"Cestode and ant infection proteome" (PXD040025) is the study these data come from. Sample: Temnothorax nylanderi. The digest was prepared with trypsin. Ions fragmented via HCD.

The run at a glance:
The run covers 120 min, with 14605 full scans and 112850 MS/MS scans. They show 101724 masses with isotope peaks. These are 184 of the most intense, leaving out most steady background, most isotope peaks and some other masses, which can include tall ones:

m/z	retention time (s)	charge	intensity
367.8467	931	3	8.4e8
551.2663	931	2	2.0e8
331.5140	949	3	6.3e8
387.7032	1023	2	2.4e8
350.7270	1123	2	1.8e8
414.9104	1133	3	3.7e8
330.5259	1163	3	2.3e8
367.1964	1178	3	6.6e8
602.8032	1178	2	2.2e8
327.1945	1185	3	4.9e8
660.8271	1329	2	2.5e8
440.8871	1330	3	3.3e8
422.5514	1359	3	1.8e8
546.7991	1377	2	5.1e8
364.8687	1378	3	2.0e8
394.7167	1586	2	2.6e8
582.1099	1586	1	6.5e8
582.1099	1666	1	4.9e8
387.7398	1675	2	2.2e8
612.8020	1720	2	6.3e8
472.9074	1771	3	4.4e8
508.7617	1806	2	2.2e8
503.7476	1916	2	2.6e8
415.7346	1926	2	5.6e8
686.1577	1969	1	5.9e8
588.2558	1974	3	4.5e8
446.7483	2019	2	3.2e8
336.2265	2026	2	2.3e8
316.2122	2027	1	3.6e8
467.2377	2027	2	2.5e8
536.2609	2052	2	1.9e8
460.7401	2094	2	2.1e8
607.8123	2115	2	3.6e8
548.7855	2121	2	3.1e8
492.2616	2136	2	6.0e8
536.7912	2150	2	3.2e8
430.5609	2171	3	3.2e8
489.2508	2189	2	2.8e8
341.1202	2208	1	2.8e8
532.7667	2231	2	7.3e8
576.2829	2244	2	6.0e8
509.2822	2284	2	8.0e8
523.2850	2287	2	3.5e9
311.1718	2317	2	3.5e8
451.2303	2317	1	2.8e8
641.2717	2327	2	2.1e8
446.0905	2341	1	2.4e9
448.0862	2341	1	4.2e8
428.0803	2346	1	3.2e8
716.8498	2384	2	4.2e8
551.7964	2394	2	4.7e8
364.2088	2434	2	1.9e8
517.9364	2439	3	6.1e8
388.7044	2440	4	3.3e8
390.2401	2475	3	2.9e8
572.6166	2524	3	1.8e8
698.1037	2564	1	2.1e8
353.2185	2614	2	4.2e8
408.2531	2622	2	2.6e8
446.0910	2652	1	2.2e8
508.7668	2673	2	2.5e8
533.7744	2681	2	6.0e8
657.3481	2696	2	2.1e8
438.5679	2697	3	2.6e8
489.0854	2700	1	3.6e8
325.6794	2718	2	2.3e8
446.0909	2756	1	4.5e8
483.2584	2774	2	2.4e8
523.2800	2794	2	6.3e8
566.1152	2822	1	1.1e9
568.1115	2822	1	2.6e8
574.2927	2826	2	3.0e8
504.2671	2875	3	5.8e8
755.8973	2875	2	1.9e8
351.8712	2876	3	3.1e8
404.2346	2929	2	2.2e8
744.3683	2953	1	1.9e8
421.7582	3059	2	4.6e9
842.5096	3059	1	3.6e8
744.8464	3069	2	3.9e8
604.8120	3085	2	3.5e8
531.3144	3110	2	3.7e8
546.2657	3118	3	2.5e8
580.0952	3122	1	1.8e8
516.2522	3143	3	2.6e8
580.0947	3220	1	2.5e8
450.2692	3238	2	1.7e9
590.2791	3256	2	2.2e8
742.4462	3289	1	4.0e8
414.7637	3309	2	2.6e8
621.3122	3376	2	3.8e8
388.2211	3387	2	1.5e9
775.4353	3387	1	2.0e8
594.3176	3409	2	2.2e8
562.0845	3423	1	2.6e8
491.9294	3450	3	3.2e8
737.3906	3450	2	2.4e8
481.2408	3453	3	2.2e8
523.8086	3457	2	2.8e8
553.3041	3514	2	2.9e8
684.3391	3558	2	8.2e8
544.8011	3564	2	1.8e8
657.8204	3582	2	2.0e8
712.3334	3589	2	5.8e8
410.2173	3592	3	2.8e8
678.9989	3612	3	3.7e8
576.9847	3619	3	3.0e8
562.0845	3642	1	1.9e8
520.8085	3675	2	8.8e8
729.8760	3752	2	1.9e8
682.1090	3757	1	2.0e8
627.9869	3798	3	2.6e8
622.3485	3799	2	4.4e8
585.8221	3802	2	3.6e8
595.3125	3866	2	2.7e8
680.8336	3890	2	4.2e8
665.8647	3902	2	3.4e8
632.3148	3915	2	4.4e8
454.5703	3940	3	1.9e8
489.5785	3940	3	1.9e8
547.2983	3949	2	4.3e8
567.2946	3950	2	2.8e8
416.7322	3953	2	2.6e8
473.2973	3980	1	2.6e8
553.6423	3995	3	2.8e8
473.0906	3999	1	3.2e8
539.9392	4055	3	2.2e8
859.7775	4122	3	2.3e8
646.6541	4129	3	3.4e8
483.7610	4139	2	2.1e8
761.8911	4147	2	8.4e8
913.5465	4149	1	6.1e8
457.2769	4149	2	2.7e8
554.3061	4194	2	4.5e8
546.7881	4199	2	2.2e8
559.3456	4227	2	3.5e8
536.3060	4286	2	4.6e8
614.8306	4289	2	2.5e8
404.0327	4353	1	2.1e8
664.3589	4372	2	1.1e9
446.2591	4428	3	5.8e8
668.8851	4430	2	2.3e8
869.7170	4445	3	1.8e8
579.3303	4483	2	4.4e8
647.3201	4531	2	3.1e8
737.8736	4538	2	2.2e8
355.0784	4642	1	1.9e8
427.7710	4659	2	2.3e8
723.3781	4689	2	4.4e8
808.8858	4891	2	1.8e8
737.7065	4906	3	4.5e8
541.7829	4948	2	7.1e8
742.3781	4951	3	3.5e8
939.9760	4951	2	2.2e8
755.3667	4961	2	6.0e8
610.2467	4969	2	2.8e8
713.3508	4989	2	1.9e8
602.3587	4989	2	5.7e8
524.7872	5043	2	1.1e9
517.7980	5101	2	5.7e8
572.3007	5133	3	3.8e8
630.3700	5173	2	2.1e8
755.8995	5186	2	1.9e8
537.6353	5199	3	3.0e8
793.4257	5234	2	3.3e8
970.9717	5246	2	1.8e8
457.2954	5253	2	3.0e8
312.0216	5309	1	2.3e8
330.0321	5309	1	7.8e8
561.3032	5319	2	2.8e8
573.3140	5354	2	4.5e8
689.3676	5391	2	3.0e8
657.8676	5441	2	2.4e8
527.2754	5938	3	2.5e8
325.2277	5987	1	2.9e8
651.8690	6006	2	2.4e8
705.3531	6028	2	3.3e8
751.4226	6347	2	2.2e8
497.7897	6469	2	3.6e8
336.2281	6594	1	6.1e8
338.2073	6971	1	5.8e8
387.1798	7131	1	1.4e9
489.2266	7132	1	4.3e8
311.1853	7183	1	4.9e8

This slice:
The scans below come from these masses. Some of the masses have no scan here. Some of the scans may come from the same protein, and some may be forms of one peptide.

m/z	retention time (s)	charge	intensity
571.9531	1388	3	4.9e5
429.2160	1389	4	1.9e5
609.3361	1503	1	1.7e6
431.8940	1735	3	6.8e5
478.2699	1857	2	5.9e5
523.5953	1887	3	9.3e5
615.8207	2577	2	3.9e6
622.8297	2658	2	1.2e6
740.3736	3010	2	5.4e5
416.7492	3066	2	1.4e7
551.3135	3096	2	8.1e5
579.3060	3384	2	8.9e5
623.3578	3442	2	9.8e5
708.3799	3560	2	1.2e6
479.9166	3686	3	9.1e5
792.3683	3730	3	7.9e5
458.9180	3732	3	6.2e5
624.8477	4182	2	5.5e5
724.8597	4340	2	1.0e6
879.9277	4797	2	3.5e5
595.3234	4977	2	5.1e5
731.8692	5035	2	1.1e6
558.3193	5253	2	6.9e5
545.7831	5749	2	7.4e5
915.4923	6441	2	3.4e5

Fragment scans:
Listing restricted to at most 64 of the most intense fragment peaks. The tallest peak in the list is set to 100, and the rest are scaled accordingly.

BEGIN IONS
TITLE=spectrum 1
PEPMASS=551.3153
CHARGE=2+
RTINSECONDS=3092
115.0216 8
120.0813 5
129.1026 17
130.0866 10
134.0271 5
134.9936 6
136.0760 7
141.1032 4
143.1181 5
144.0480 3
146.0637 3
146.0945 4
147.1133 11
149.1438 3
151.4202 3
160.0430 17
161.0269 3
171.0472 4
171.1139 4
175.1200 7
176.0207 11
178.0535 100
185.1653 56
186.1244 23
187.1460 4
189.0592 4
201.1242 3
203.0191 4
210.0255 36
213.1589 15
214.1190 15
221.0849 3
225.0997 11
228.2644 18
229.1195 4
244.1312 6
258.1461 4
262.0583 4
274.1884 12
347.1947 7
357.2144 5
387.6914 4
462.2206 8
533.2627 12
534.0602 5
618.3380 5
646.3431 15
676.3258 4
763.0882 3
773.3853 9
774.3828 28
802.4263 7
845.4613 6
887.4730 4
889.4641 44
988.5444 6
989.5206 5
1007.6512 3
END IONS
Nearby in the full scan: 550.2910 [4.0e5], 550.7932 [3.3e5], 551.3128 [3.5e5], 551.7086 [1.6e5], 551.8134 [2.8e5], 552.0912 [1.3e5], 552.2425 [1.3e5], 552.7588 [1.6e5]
Top hit: IVSGVIADAEK, probability 90%
Peaks accounted for: y1-H2O 129.1026; y1-NH3 130.0866; y1 147.1133; a2 185.1653; b2 213.1589; int. VSG 244.1312; y2-H2O 258.1461; y3 347.1947; b4 357.2144; y4 462.2206; y5 533.2627; y6 646.3431; y8 802.4263; y9 889.4641; y10 988.5444

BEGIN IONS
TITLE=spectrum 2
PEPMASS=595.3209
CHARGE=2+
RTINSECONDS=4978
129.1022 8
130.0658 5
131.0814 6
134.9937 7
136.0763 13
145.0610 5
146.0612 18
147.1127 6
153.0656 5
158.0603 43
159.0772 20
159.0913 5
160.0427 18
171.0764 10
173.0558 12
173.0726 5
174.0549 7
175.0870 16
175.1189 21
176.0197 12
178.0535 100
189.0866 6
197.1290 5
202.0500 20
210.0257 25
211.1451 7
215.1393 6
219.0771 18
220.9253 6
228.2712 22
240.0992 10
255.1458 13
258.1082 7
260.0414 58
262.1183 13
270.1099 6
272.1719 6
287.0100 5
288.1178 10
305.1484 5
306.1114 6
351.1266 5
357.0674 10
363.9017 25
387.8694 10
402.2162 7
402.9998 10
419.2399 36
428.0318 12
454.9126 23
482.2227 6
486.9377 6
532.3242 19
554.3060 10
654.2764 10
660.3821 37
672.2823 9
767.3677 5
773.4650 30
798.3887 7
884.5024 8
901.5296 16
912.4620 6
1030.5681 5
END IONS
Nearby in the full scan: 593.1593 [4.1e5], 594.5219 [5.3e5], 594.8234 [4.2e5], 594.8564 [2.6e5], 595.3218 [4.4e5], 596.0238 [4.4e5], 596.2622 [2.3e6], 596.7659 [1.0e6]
Top hit: TGEQLQLPFR isolated at M+1, probability 90%
Peaks accounted for: a2 131.0814; b2 159.0772; y1 175.1189; b3-H2O 270.1099; b3 288.1178; y3-NH3 402.2162; y3 419.2399; y4 532.3242; y5 660.3821; y6 773.4650; y7-NH3 884.5024; y7 901.5296; y8 1030.5681

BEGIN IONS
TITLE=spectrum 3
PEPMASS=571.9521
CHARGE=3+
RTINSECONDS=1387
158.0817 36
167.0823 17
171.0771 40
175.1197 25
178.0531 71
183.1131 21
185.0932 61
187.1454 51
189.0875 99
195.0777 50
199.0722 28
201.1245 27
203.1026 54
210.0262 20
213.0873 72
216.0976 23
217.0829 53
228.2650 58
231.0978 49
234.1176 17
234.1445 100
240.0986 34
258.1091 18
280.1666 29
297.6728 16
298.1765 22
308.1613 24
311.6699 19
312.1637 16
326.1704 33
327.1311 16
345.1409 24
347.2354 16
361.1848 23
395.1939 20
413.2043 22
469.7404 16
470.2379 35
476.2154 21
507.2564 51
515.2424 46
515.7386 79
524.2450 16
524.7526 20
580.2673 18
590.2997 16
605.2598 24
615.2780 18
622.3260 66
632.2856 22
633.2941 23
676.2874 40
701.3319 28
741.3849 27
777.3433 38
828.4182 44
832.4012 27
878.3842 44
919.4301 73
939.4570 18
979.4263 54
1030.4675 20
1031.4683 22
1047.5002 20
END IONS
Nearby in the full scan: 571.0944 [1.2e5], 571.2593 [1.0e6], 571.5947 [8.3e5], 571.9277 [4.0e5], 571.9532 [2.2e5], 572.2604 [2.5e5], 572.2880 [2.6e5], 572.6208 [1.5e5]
Top hit: KVEQHITTTAEDADR, probability 99%
Peaks accounted for: y1 175.1197; b5^2 311.6699; y3 361.1848; y4 476.2154; y5 605.2598; b5 622.3260; y6 676.2874; y7 777.3433; y8 878.3842; y9 979.4263

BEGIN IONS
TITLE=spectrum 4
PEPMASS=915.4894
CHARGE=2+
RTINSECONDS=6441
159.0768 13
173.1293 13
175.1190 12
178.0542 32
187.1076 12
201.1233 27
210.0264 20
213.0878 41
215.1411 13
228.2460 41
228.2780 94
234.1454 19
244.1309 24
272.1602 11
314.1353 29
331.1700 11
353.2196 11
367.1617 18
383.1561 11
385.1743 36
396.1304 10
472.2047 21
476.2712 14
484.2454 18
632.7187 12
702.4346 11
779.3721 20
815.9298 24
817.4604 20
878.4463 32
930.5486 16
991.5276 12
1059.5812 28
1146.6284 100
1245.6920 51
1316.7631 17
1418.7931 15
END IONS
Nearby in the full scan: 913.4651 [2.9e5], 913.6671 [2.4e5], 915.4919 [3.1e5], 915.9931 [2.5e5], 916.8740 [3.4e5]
Top hit: ISPDTAVSELDLLELSK, probability 99%
Peaks accounted for: a2 173.1293; b2 201.1233; y2 234.1454; int. TAV 272.1602; int. PDT 314.1353; int. PDTA 385.1743; y4 476.2712; y6 702.4346; y7 817.4604; y8 930.5486; y9 1059.5812; y10 1146.6284; y11 1245.6920

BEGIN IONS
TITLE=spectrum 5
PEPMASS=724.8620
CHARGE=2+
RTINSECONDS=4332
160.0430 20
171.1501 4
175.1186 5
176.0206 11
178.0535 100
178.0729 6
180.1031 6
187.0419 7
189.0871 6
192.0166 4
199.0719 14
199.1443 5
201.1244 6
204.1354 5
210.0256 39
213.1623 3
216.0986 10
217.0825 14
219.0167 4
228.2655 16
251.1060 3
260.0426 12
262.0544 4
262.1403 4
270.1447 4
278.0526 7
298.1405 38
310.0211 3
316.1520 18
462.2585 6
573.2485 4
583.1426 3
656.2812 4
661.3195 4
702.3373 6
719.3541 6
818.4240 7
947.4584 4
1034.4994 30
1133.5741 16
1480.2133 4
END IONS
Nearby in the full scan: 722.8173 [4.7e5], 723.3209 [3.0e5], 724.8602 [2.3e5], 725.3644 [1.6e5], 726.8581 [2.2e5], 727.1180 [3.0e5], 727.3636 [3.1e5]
Top hit: DTVVSEVQETVDK, probability 99%
Peaks accounted for: a2 189.0871; b2-H2O 199.0719; b2 217.0825; y2 262.1403; b3-H2O 298.1405; b3 316.1520; y4 462.2585; y6-NH3 702.3373; y6 719.3541; y7 818.4240; y8 947.4584; y9 1034.4994; y10 1133.5741

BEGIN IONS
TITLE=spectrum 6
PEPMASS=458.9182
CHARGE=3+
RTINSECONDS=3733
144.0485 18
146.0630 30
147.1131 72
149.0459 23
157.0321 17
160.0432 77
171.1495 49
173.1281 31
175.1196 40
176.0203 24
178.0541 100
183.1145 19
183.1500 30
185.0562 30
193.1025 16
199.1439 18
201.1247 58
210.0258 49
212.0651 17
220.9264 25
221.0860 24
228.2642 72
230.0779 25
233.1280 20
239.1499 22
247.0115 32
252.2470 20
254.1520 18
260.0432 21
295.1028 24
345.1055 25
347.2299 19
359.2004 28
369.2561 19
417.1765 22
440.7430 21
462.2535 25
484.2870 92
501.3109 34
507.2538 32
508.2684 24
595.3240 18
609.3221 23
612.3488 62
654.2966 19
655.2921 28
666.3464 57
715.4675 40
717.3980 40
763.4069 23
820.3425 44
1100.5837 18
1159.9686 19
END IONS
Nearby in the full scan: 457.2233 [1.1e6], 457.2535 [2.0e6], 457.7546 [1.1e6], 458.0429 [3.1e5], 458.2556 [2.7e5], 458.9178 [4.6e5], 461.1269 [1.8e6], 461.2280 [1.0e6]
Top hit: VRLDQPGFDSLK, probability 99%
Peaks accounted for: y1 147.1131; b2-NH3 239.1499; y3 347.2299; b3 369.2561; int. PGFD 417.1765; y4 462.2535; b4 484.2870; b5-NH3 595.3240; y5 609.3221; b5 612.3488; y6 666.3464; y7 763.4069

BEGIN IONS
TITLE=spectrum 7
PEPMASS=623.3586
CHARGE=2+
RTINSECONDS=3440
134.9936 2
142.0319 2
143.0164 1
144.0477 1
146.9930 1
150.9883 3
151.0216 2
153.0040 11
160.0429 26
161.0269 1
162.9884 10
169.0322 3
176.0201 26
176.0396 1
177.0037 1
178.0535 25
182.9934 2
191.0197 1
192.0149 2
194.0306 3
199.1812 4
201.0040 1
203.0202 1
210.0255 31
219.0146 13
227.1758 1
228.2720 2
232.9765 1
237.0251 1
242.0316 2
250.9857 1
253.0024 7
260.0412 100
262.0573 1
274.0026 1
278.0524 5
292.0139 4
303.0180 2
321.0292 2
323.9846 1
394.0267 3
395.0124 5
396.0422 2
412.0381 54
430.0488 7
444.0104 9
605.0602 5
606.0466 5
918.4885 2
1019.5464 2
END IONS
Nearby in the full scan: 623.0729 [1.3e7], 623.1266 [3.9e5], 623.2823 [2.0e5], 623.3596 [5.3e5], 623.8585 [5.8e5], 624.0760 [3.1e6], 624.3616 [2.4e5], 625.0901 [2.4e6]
Top hit: LLTSADTVAVGAK, probability 60%; or anything else, probability 40%
Peaks accounted for: a2 199.1812; b2 227.1758; y10 918.4885; y11 1019.5464

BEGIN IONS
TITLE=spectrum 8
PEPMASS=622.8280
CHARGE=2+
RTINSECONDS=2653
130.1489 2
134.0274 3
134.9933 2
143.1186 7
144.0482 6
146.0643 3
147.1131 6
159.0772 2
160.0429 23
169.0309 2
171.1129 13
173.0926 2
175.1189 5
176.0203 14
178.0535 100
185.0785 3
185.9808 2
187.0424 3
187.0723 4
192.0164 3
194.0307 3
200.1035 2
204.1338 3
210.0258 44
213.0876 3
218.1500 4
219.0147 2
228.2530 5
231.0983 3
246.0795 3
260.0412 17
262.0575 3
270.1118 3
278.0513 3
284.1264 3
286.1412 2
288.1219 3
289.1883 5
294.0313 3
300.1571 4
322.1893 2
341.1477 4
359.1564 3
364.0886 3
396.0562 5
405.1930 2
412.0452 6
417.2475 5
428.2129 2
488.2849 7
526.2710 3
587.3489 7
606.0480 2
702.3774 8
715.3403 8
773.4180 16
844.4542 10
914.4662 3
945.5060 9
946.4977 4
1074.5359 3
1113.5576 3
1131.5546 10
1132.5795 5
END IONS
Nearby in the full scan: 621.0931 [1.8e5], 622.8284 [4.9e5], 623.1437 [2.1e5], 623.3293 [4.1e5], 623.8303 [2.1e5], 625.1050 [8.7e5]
Top hit: IGETAADVAQAAK, probability 99%
Peaks accounted for: a2 143.1186; y1 147.1131; b2 171.1129; y2 218.1500; int. ADV 286.1412; int. GET 288.1219; y3 289.1883; b3 300.1571; int. GETA 359.1564; y4 417.2475; y5 488.2849; y6 587.3489; y7 702.3774; y8 773.4180; y9 844.4542; y10 945.5060; y11 1074.5359; y12-H2O 1113.5576; y12 1131.5546

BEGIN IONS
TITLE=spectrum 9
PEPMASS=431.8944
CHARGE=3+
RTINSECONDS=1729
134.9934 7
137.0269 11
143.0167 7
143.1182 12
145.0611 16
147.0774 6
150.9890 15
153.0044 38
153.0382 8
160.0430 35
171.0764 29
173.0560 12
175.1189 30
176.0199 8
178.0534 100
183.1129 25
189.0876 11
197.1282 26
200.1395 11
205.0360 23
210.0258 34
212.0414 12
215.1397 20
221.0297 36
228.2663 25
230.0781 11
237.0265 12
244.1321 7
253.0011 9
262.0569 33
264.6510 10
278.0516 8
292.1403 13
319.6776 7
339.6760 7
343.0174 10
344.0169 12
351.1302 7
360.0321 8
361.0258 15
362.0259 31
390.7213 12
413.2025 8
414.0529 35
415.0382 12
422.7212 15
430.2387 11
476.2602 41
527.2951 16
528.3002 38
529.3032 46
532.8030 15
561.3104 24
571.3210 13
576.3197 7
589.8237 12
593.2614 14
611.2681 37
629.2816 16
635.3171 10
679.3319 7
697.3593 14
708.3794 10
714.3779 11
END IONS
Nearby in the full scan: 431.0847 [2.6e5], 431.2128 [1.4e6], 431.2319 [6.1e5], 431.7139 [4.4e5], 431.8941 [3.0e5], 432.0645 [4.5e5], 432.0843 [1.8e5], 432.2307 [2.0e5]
Top hit: DGGISRPDAIHR, probability 90%
Peaks accounted for: a2 145.0611; b2 173.0560; y1 175.1189; b3 230.0781; y8^2 476.2602; y9^2 532.8030; y10^2 561.3104; y11^2 589.8237; y6 708.3794

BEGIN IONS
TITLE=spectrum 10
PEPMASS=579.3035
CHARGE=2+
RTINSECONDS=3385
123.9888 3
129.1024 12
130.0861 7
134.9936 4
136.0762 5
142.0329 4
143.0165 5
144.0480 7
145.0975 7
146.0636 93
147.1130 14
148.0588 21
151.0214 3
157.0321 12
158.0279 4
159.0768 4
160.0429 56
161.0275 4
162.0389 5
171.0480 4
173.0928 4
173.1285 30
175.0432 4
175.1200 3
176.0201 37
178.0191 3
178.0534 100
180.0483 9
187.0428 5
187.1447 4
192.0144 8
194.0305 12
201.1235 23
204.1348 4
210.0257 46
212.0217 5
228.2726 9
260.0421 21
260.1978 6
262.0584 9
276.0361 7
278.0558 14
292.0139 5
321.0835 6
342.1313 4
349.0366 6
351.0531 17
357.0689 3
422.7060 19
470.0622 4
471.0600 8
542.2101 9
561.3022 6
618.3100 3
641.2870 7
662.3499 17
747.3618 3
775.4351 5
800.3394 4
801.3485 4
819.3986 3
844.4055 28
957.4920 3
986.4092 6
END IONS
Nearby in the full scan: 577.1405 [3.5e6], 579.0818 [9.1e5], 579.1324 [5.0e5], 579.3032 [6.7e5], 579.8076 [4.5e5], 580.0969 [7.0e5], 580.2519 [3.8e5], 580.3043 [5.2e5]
Top hit: SIIPEDEAVGK, probability 90%
Peaks accounted for: y1-H2O 129.1024; y1-NH3 130.0861; y1 147.1130; a2 173.1285; b2 201.1235; y2 204.1348; y8^2 422.7060; y6 618.3100; y8 844.4055; y9 957.4920

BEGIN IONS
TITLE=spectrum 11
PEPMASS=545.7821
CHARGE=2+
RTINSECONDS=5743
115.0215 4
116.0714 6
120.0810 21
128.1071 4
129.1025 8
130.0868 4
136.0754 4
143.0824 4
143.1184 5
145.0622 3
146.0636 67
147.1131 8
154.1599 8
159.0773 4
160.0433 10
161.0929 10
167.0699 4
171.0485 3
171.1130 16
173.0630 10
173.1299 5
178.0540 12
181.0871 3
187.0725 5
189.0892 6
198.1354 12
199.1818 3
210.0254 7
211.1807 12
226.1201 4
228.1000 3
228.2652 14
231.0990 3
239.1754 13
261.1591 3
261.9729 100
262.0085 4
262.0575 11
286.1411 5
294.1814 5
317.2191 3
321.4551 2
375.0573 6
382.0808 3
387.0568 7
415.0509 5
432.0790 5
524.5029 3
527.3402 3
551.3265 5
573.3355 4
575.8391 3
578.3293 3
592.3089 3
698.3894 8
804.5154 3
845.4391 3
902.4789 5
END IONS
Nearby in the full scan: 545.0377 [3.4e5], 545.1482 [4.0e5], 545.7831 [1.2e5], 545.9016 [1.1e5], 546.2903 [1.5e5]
Top hit: TSGFFSGIFK, probability 99%
Peaks accounted for: F immonium 120.0810; y1-H2O 129.1025; y1-NH3 130.0868; y1 147.1131; a2 161.0929; b2 189.0892; b3-H2O 228.1000; y2 294.1814; y6 698.3894; y8 902.4789

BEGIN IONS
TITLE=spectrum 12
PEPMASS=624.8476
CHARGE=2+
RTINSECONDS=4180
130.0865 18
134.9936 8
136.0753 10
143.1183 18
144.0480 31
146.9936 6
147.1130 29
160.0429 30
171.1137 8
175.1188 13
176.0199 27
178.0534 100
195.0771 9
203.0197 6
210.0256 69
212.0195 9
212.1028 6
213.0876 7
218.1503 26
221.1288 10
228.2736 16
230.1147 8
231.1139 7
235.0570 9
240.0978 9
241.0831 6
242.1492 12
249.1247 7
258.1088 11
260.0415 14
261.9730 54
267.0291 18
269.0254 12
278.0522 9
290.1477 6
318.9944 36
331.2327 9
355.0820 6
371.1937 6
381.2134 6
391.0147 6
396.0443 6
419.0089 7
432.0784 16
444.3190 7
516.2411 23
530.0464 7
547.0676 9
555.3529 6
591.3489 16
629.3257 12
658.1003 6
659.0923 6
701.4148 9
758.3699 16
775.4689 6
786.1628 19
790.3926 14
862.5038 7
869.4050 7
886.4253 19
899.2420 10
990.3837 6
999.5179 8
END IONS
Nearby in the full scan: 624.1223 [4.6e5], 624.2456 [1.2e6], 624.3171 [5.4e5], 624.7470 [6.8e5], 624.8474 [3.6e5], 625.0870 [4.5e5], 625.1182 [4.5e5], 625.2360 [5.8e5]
Top hit: VADTSALPIAYK, probability 90%
Peaks accounted for: y1-NH3 130.0865; Y immonium 136.0753; a2 143.1183; y1 147.1130; b2 171.1137; y3 381.2134; y5 591.3489; y7 775.4689; y8 862.5038
Probable second peptide in the scan: FTIQEIPEDR, 2+, precursor 624.32. Ions: y1 175.1188; b2 249.1247; y2 290.1477; y4 516.2411; y5 629.3257; y6 758.3699; y7 886.4253; y8 999.5179

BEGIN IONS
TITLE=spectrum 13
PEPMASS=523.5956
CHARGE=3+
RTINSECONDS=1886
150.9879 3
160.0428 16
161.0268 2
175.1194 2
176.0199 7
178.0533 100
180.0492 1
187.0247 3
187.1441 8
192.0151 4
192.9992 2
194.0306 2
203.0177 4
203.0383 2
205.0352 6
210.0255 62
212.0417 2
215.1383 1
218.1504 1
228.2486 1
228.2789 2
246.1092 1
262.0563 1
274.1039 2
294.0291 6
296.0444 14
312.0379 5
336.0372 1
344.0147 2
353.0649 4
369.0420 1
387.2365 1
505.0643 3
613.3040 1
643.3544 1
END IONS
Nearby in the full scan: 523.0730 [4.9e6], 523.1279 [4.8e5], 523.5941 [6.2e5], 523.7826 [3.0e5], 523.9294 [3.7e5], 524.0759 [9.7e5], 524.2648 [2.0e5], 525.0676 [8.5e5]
Top hit: TLEHQEHFTEVAK, probability 90%
Peaks accounted for: a2 187.1441; b2 215.1383; y2 218.1504; y10^2 613.3040

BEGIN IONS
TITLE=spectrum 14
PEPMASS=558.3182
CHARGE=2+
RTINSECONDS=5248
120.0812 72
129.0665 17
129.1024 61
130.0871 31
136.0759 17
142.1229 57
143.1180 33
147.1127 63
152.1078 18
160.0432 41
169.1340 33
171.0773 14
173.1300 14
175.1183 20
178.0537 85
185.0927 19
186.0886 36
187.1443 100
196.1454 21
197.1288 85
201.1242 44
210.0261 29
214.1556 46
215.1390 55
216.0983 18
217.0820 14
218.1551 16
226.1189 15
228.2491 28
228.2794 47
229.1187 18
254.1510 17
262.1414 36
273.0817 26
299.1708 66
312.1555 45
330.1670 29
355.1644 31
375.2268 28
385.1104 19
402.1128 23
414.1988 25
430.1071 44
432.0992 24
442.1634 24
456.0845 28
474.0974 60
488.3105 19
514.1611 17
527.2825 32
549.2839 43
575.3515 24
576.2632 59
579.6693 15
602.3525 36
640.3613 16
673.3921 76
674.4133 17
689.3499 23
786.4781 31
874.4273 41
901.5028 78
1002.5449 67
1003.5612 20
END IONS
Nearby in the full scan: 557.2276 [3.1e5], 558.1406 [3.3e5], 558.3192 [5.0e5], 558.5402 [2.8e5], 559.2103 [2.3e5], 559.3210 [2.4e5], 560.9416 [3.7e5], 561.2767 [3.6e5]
Top hit: LTDIANLLDK, probability 99%
Peaks accounted for: y1-H2O 129.1024; y1-NH3 130.0871; y1 147.1127; a2 187.1443; b2-H2O 197.1288; b2 215.1390; y2 262.1414; int. IAN 299.1708; b3-H2O 312.1555; b3 330.1670; y3 375.2268; int. DIAN 414.1988; y4 488.3105; y5 602.3525; y6 673.3921; y7 786.4781; y8 901.5028; y9 1002.5449

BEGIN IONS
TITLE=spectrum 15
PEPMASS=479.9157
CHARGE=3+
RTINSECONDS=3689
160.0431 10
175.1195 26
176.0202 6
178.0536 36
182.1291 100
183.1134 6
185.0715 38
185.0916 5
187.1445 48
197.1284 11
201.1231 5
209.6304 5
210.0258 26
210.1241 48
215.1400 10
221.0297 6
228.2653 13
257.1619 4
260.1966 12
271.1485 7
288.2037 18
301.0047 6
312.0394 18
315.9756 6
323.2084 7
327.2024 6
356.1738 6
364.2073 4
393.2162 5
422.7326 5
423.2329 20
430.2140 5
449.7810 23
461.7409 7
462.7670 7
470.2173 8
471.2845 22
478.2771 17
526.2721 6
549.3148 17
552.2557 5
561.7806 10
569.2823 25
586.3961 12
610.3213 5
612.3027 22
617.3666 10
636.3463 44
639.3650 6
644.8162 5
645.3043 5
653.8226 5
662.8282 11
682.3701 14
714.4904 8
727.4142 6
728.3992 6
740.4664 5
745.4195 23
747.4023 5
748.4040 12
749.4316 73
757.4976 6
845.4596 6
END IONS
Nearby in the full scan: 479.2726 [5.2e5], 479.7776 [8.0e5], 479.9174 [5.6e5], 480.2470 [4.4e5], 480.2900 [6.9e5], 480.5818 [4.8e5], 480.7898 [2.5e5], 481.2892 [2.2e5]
Top hit: LTTAEFLEDSRR, probability 99%
Peaks accounted for: y1 175.1195; a2 187.1445; b2-H2O 197.1284; y3^2 209.6304; b2 215.1400; y7^2 461.7409; y9^2 561.7806; y10^2 612.3027; y5-NH3 645.3043; y11-H2O^2 653.8226; y11^2 662.8282

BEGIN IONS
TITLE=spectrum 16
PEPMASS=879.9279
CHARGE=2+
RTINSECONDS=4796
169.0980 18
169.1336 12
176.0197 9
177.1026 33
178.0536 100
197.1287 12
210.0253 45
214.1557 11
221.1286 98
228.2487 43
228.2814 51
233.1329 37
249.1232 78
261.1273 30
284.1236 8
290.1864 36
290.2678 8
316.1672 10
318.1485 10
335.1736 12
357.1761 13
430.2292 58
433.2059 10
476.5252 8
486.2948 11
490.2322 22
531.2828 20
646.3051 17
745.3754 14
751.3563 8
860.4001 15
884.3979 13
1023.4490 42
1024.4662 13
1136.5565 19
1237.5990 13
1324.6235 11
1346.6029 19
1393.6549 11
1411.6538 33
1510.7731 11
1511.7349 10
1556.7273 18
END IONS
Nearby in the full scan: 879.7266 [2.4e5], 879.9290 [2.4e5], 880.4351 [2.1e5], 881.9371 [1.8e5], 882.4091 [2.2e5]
Top hit: TFVSSTLYDVDTPADK, probability 99%
Peaks accounted for: int. PA 169.0980; a2 221.1286; b2 249.1232; int. PAD 284.1236; y4 430.2292; y5 531.2828; y6 646.3051; y7 745.3754; y8 860.4001; y9 1023.4490; y10 1136.5565; y11 1237.5990; y12 1324.6235; y13-H2O 1393.6549; y13 1411.6538

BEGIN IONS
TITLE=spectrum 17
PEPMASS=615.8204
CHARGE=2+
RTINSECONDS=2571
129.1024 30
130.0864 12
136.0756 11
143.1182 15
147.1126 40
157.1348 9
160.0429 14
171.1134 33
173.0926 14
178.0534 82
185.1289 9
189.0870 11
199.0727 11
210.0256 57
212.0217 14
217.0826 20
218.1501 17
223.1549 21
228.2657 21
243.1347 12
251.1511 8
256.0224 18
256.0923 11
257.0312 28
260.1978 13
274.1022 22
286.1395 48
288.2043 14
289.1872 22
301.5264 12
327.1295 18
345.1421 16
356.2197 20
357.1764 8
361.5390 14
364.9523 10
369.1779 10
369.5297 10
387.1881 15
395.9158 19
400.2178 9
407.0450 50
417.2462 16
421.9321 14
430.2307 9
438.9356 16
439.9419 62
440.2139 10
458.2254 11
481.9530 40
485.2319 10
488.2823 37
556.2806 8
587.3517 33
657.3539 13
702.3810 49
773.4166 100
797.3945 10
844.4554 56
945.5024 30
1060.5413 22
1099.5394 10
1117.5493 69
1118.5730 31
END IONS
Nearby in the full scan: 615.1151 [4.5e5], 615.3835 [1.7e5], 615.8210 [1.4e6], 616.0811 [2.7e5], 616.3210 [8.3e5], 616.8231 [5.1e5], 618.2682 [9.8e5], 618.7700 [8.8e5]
Top hit: IGDTAADVAQAAK, probability 99%
Peaks accounted for: y1-H2O 129.1024; y1-NH3 130.0864; a2 143.1182; y1 147.1126; b2 171.1134; int. TA 173.0926; int. DT-CO 189.0870; int. DT-H2O 199.0727; int. DT 217.0826; y2 218.1501; int. GDT-H2O 256.0923; int. GDT 274.1022; b3 286.1395; y3 289.1872; int. GDTA 345.1421; int. AADV 357.1764; b4-H2O 369.1779; b4 387.1881; y4-NH3 400.2178; y4 417.2462; a5 430.2307; b5-H2O 440.2139; b5 458.2254; y5 488.2823; y6 587.3517; y7 702.3810; y8 773.4166; y9 844.4554; y10 945.5024; y12-H2O 1099.5394; y12 1117.5493

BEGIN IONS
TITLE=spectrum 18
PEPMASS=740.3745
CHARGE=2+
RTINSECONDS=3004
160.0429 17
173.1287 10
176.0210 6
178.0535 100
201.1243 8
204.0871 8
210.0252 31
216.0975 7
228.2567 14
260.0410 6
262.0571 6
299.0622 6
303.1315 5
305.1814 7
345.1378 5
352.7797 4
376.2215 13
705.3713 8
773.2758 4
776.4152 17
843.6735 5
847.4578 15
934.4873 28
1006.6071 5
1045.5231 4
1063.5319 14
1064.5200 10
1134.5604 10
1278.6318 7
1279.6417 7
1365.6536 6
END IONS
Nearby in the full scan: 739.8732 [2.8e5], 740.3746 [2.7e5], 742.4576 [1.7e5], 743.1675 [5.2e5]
Top hit: LSSGAESAADTIASAK isolated at M+1, probability 99%
Peaks accounted for: a2 173.1287; b2 201.1243; int. SGA 216.0975; int. SSGA 303.1315; y3 305.1814; y4 376.2215; y7 705.3713; y8 776.4152; y9 847.4578; y10 934.4873; y11-H2O 1045.5231; y11 1063.5319; y12 1134.5604; y14 1278.6318; y14 M+1 1279.6417; y15 1365.6536

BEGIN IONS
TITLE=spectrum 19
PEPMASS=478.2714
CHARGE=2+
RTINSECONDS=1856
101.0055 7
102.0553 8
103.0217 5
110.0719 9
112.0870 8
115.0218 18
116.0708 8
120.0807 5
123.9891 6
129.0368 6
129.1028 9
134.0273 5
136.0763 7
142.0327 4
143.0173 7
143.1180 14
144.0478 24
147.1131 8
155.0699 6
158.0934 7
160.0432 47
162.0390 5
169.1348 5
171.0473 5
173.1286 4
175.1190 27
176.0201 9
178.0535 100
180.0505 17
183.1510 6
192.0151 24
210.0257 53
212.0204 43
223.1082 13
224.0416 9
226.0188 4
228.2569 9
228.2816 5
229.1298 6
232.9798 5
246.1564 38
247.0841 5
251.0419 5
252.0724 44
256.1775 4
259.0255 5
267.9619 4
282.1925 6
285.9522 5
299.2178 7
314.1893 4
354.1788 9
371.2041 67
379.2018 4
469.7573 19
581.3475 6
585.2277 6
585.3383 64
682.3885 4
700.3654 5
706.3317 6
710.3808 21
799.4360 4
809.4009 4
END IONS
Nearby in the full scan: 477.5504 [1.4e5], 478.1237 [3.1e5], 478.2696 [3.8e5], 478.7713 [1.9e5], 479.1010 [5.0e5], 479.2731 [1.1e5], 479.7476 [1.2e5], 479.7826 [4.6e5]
Top hit: RVDPLEAR, probability 99%
Peaks accounted for: E immonium 102.0553; R-NH3 immonium 112.0870; y1-NH3 158.0934; y1 175.1190; y2-NH3 229.1298; y2 246.1564; b2 256.1775; b3-NH3 354.1788; b3 371.2041; p-NH3^2 469.7573; b5 581.3475; y5 585.3383; a6 682.3885; y6 700.3654; b6 710.3808; y7 799.4360

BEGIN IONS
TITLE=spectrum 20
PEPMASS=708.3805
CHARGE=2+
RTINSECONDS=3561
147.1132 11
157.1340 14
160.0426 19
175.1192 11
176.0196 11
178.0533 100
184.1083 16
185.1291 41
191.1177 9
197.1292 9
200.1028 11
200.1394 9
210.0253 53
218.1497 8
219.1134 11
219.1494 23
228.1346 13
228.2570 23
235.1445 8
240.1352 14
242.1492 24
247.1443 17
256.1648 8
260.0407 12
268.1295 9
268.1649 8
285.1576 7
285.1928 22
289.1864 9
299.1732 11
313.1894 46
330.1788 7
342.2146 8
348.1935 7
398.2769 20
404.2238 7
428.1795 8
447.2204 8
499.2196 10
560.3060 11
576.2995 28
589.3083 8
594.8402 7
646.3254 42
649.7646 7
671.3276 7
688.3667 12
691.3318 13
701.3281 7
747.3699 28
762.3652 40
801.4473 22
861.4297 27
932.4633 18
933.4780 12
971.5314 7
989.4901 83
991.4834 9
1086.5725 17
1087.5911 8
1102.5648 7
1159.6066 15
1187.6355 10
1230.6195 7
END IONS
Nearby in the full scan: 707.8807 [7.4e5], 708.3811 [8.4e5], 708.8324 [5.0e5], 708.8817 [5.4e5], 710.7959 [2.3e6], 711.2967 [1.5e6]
Top hit: LAAGIGAVADGTEAAK isolated at M+1, probability 99%
Peaks accounted for: y1 147.1132; a2 157.1340; b2 185.1291; int. AAG 200.1028; y2-H2O 200.1394; y2 218.1497; int. GIG 228.1346; int. AGI 242.1492; b3 256.1648; a4 285.1928; y3 289.1864; int. AGIG 299.1732; b4 313.1894; y6 576.2995; y7 691.3318; y8 762.3652; y9 861.4297; y10 932.4633; y11 989.4901; y12 1102.5648; y13 1159.6066; y14 1230.6195

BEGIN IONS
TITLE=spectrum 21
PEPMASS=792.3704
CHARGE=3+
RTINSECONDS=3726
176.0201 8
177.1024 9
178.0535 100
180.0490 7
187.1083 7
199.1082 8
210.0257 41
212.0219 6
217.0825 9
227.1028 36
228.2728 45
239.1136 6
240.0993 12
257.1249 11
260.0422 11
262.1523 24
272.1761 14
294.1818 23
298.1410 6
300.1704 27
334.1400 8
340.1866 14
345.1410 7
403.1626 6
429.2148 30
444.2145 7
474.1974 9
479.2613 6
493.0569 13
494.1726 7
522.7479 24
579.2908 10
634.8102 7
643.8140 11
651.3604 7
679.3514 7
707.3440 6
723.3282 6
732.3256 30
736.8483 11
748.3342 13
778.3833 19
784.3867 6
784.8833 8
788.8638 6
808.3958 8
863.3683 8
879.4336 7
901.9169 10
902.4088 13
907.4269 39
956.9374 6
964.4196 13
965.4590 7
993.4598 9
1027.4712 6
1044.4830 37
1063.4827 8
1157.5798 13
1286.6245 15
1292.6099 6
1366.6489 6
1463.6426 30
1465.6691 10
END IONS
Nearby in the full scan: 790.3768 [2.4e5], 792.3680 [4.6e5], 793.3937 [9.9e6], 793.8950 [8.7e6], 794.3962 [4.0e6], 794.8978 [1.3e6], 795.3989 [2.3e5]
Top hit: VSEQQPELPSSEVTDSHFDSR isolated at M+1, probability 99%
Peaks accounted for: b2 187.1083; y2 262.1523; b3-H2O 298.1410; b4 444.2145; y8-NH3^2 474.1974; y13-H2O^2 723.3282; y13^2 732.3256; y6 748.3342; y14^2 788.8638; y7 863.3683; y16^2 901.9169; y17-H2O^2 956.9374; y8 964.4196; y9 1063.4827; y13 1463.6426

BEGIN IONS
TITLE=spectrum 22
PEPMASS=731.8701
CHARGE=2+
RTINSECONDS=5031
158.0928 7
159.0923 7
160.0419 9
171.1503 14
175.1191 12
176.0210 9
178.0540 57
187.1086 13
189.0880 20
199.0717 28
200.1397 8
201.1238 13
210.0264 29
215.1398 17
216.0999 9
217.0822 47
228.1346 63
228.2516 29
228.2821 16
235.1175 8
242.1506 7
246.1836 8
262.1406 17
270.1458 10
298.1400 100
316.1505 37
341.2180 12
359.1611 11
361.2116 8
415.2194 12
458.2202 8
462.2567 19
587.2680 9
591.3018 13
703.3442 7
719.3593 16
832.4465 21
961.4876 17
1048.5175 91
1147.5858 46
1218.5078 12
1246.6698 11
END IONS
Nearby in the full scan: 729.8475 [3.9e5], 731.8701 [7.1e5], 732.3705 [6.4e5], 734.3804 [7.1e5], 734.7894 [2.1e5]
Top hit: DTVVSEIQETVDK, probability 99%
Peaks accounted for: int. VS 187.1086; a2 189.0880; b2-H2O 199.0717; int. TV 201.1238; b2 217.0822; int. IQ 242.1506; y2 262.1406; b3-H2O 298.1400; b3 316.1505; y3 361.2116; b4 415.2194; y4 462.2567; y5 591.3018; y6 719.3593; y7 832.4465; y8 961.4876; y9 1048.5175; y10 1147.5858; y11 1246.6698

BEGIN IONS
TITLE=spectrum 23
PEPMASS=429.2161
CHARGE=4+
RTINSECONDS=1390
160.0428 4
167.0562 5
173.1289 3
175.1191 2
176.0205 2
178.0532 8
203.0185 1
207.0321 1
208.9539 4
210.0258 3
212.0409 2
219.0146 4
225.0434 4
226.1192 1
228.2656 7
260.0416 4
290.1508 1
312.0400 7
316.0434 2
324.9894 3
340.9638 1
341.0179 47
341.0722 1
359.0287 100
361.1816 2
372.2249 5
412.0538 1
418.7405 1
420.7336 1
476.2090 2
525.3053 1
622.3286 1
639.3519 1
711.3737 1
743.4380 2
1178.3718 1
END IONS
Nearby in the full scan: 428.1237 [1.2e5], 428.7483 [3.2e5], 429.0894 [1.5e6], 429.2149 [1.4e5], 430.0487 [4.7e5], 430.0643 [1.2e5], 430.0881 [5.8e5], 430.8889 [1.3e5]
The same neutral mass as scan 3, in a different charge state and at about the same time. Recurring here: scan 3's b5, y1, y3 and y4.
Top hit: KVEQHITTTAEDADR, probability 90%
Peaks accounted for: y1 175.1191; y2 290.1508; y3 361.1816; b7^2 418.7405; y4 476.2090; b5 622.3286

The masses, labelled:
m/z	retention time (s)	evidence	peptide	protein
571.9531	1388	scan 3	KVEQHITTTAEDADR	Uncharacterized protein LOC112454584 isoform X1 (A0A6J1PS65)
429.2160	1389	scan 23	KVEQHITTTAEDADR	Uncharacterized protein LOC112454584 isoform X1 (A0A6J1PS65)
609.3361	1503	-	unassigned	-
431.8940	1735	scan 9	DGGISRPDAIHR	Uncharacterized protein LOC112454584 isoform X1 (A0A6J1PS65)
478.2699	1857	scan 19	RVDPLEAR	Uncharacterized protein LOC112454584 isoform X1 (A0A6J1PS65)
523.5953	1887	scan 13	TLEHQEHFTEVAK	Uncharacterized protein LOC112454584 isoform X1 (A0A6J1PS65)
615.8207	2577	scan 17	IGDTAADVAQAAK	Uncharacterized protein LOC112454584 isoform X1 (A0A6J1PS65)
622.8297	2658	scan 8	IGETAADVAQAAK	Uncharacterized protein LOC112454584 isoform X1 (A0A6J1PS65)
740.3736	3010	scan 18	LSSGAESAADTIASAK isolated at M+1	Uncharacterized protein LOC112454584 isoform X1 (A0A6J1PS65)
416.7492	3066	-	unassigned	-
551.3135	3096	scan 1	IVSGVIADAEK	Uncharacterized protein LOC112454584 isoform X1 (A0A6J1PS65)
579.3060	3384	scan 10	SIIPEDEAVGK	Uncharacterized protein LOC112454584 isoform X1 (A0A6J1PS65)
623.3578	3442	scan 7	LLTSADTVAVGAK (uncertain)	a variant or close relative of Uncharacterized protein LOC112454584 isoform X1 (A0A6J1PS65), if the peptide is right
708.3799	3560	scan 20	LAAGIGAVADGTEAAK isolated at M+1	a variant or close relative of Uncharacterized protein LOC112454584 isoform X1 (A0A6J1PS65)
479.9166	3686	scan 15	LTTAEFLEDSRR	Uncharacterized protein LOC112454584 isoform X1 (A0A6J1PS65)
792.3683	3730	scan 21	VSEQQPELPSSEVTDSHFDSR isolated at M+1	a variant or close relative of Uncharacterized protein LOC112454584 isoform X1 (A0A6J1PS65)
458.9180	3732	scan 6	VRLDQPGFDSLK	Uncharacterized protein LOC112454584 isoform X1 (A0A6J1PS65)
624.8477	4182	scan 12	VADTSALPIAYK	a variant or close relative of Uncharacterized protein LOC112454584 isoform X1 (A0A6J1PS65)
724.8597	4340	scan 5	DTVVSEVQETVDK	Uncharacterized protein LOC112454584 isoform X1 (A0A6J1PS65)
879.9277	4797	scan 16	TFVSSTLYDVDTPADK	Uncharacterized protein LOC112454584 isoform X1 (A0A6J1PS65)
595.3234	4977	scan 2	TGEQLQLPFR isolated at M+1	Uncharacterized protein LOC112454584 isoform X1 (A0A6J1PS65)
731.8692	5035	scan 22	DTVVSEIQETVDK	Uncharacterized protein LOC112454584 isoform X1 (A0A6J1PS65)
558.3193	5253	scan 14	LTDIANLLDK	Uncharacterized protein LOC112454584 isoform X1 (A0A6J1PS65)
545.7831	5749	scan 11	TSGFFSGIFK	Uncharacterized protein LOC112454584 isoform X1 (A0A6J1PS65)
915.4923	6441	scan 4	ISPDTAVSELDLLELSK	Uncharacterized protein LOC112454584 isoform X1 (A0A6J1PS65)

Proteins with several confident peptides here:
- Scans 1, 2, 3, 4, 5, 6, 8, 9, 10, 11, 12, 13, 14, 15, 16, 17, 18, 19, 20, 21, 22 and 23: 21 peptides of Uncharacterized protein LOC112454584 isoform X1 (LOC112454584, A0A6J1PS65, Temnothorax curvispinosus) or of its close relatives. Scan 7 may belong here too.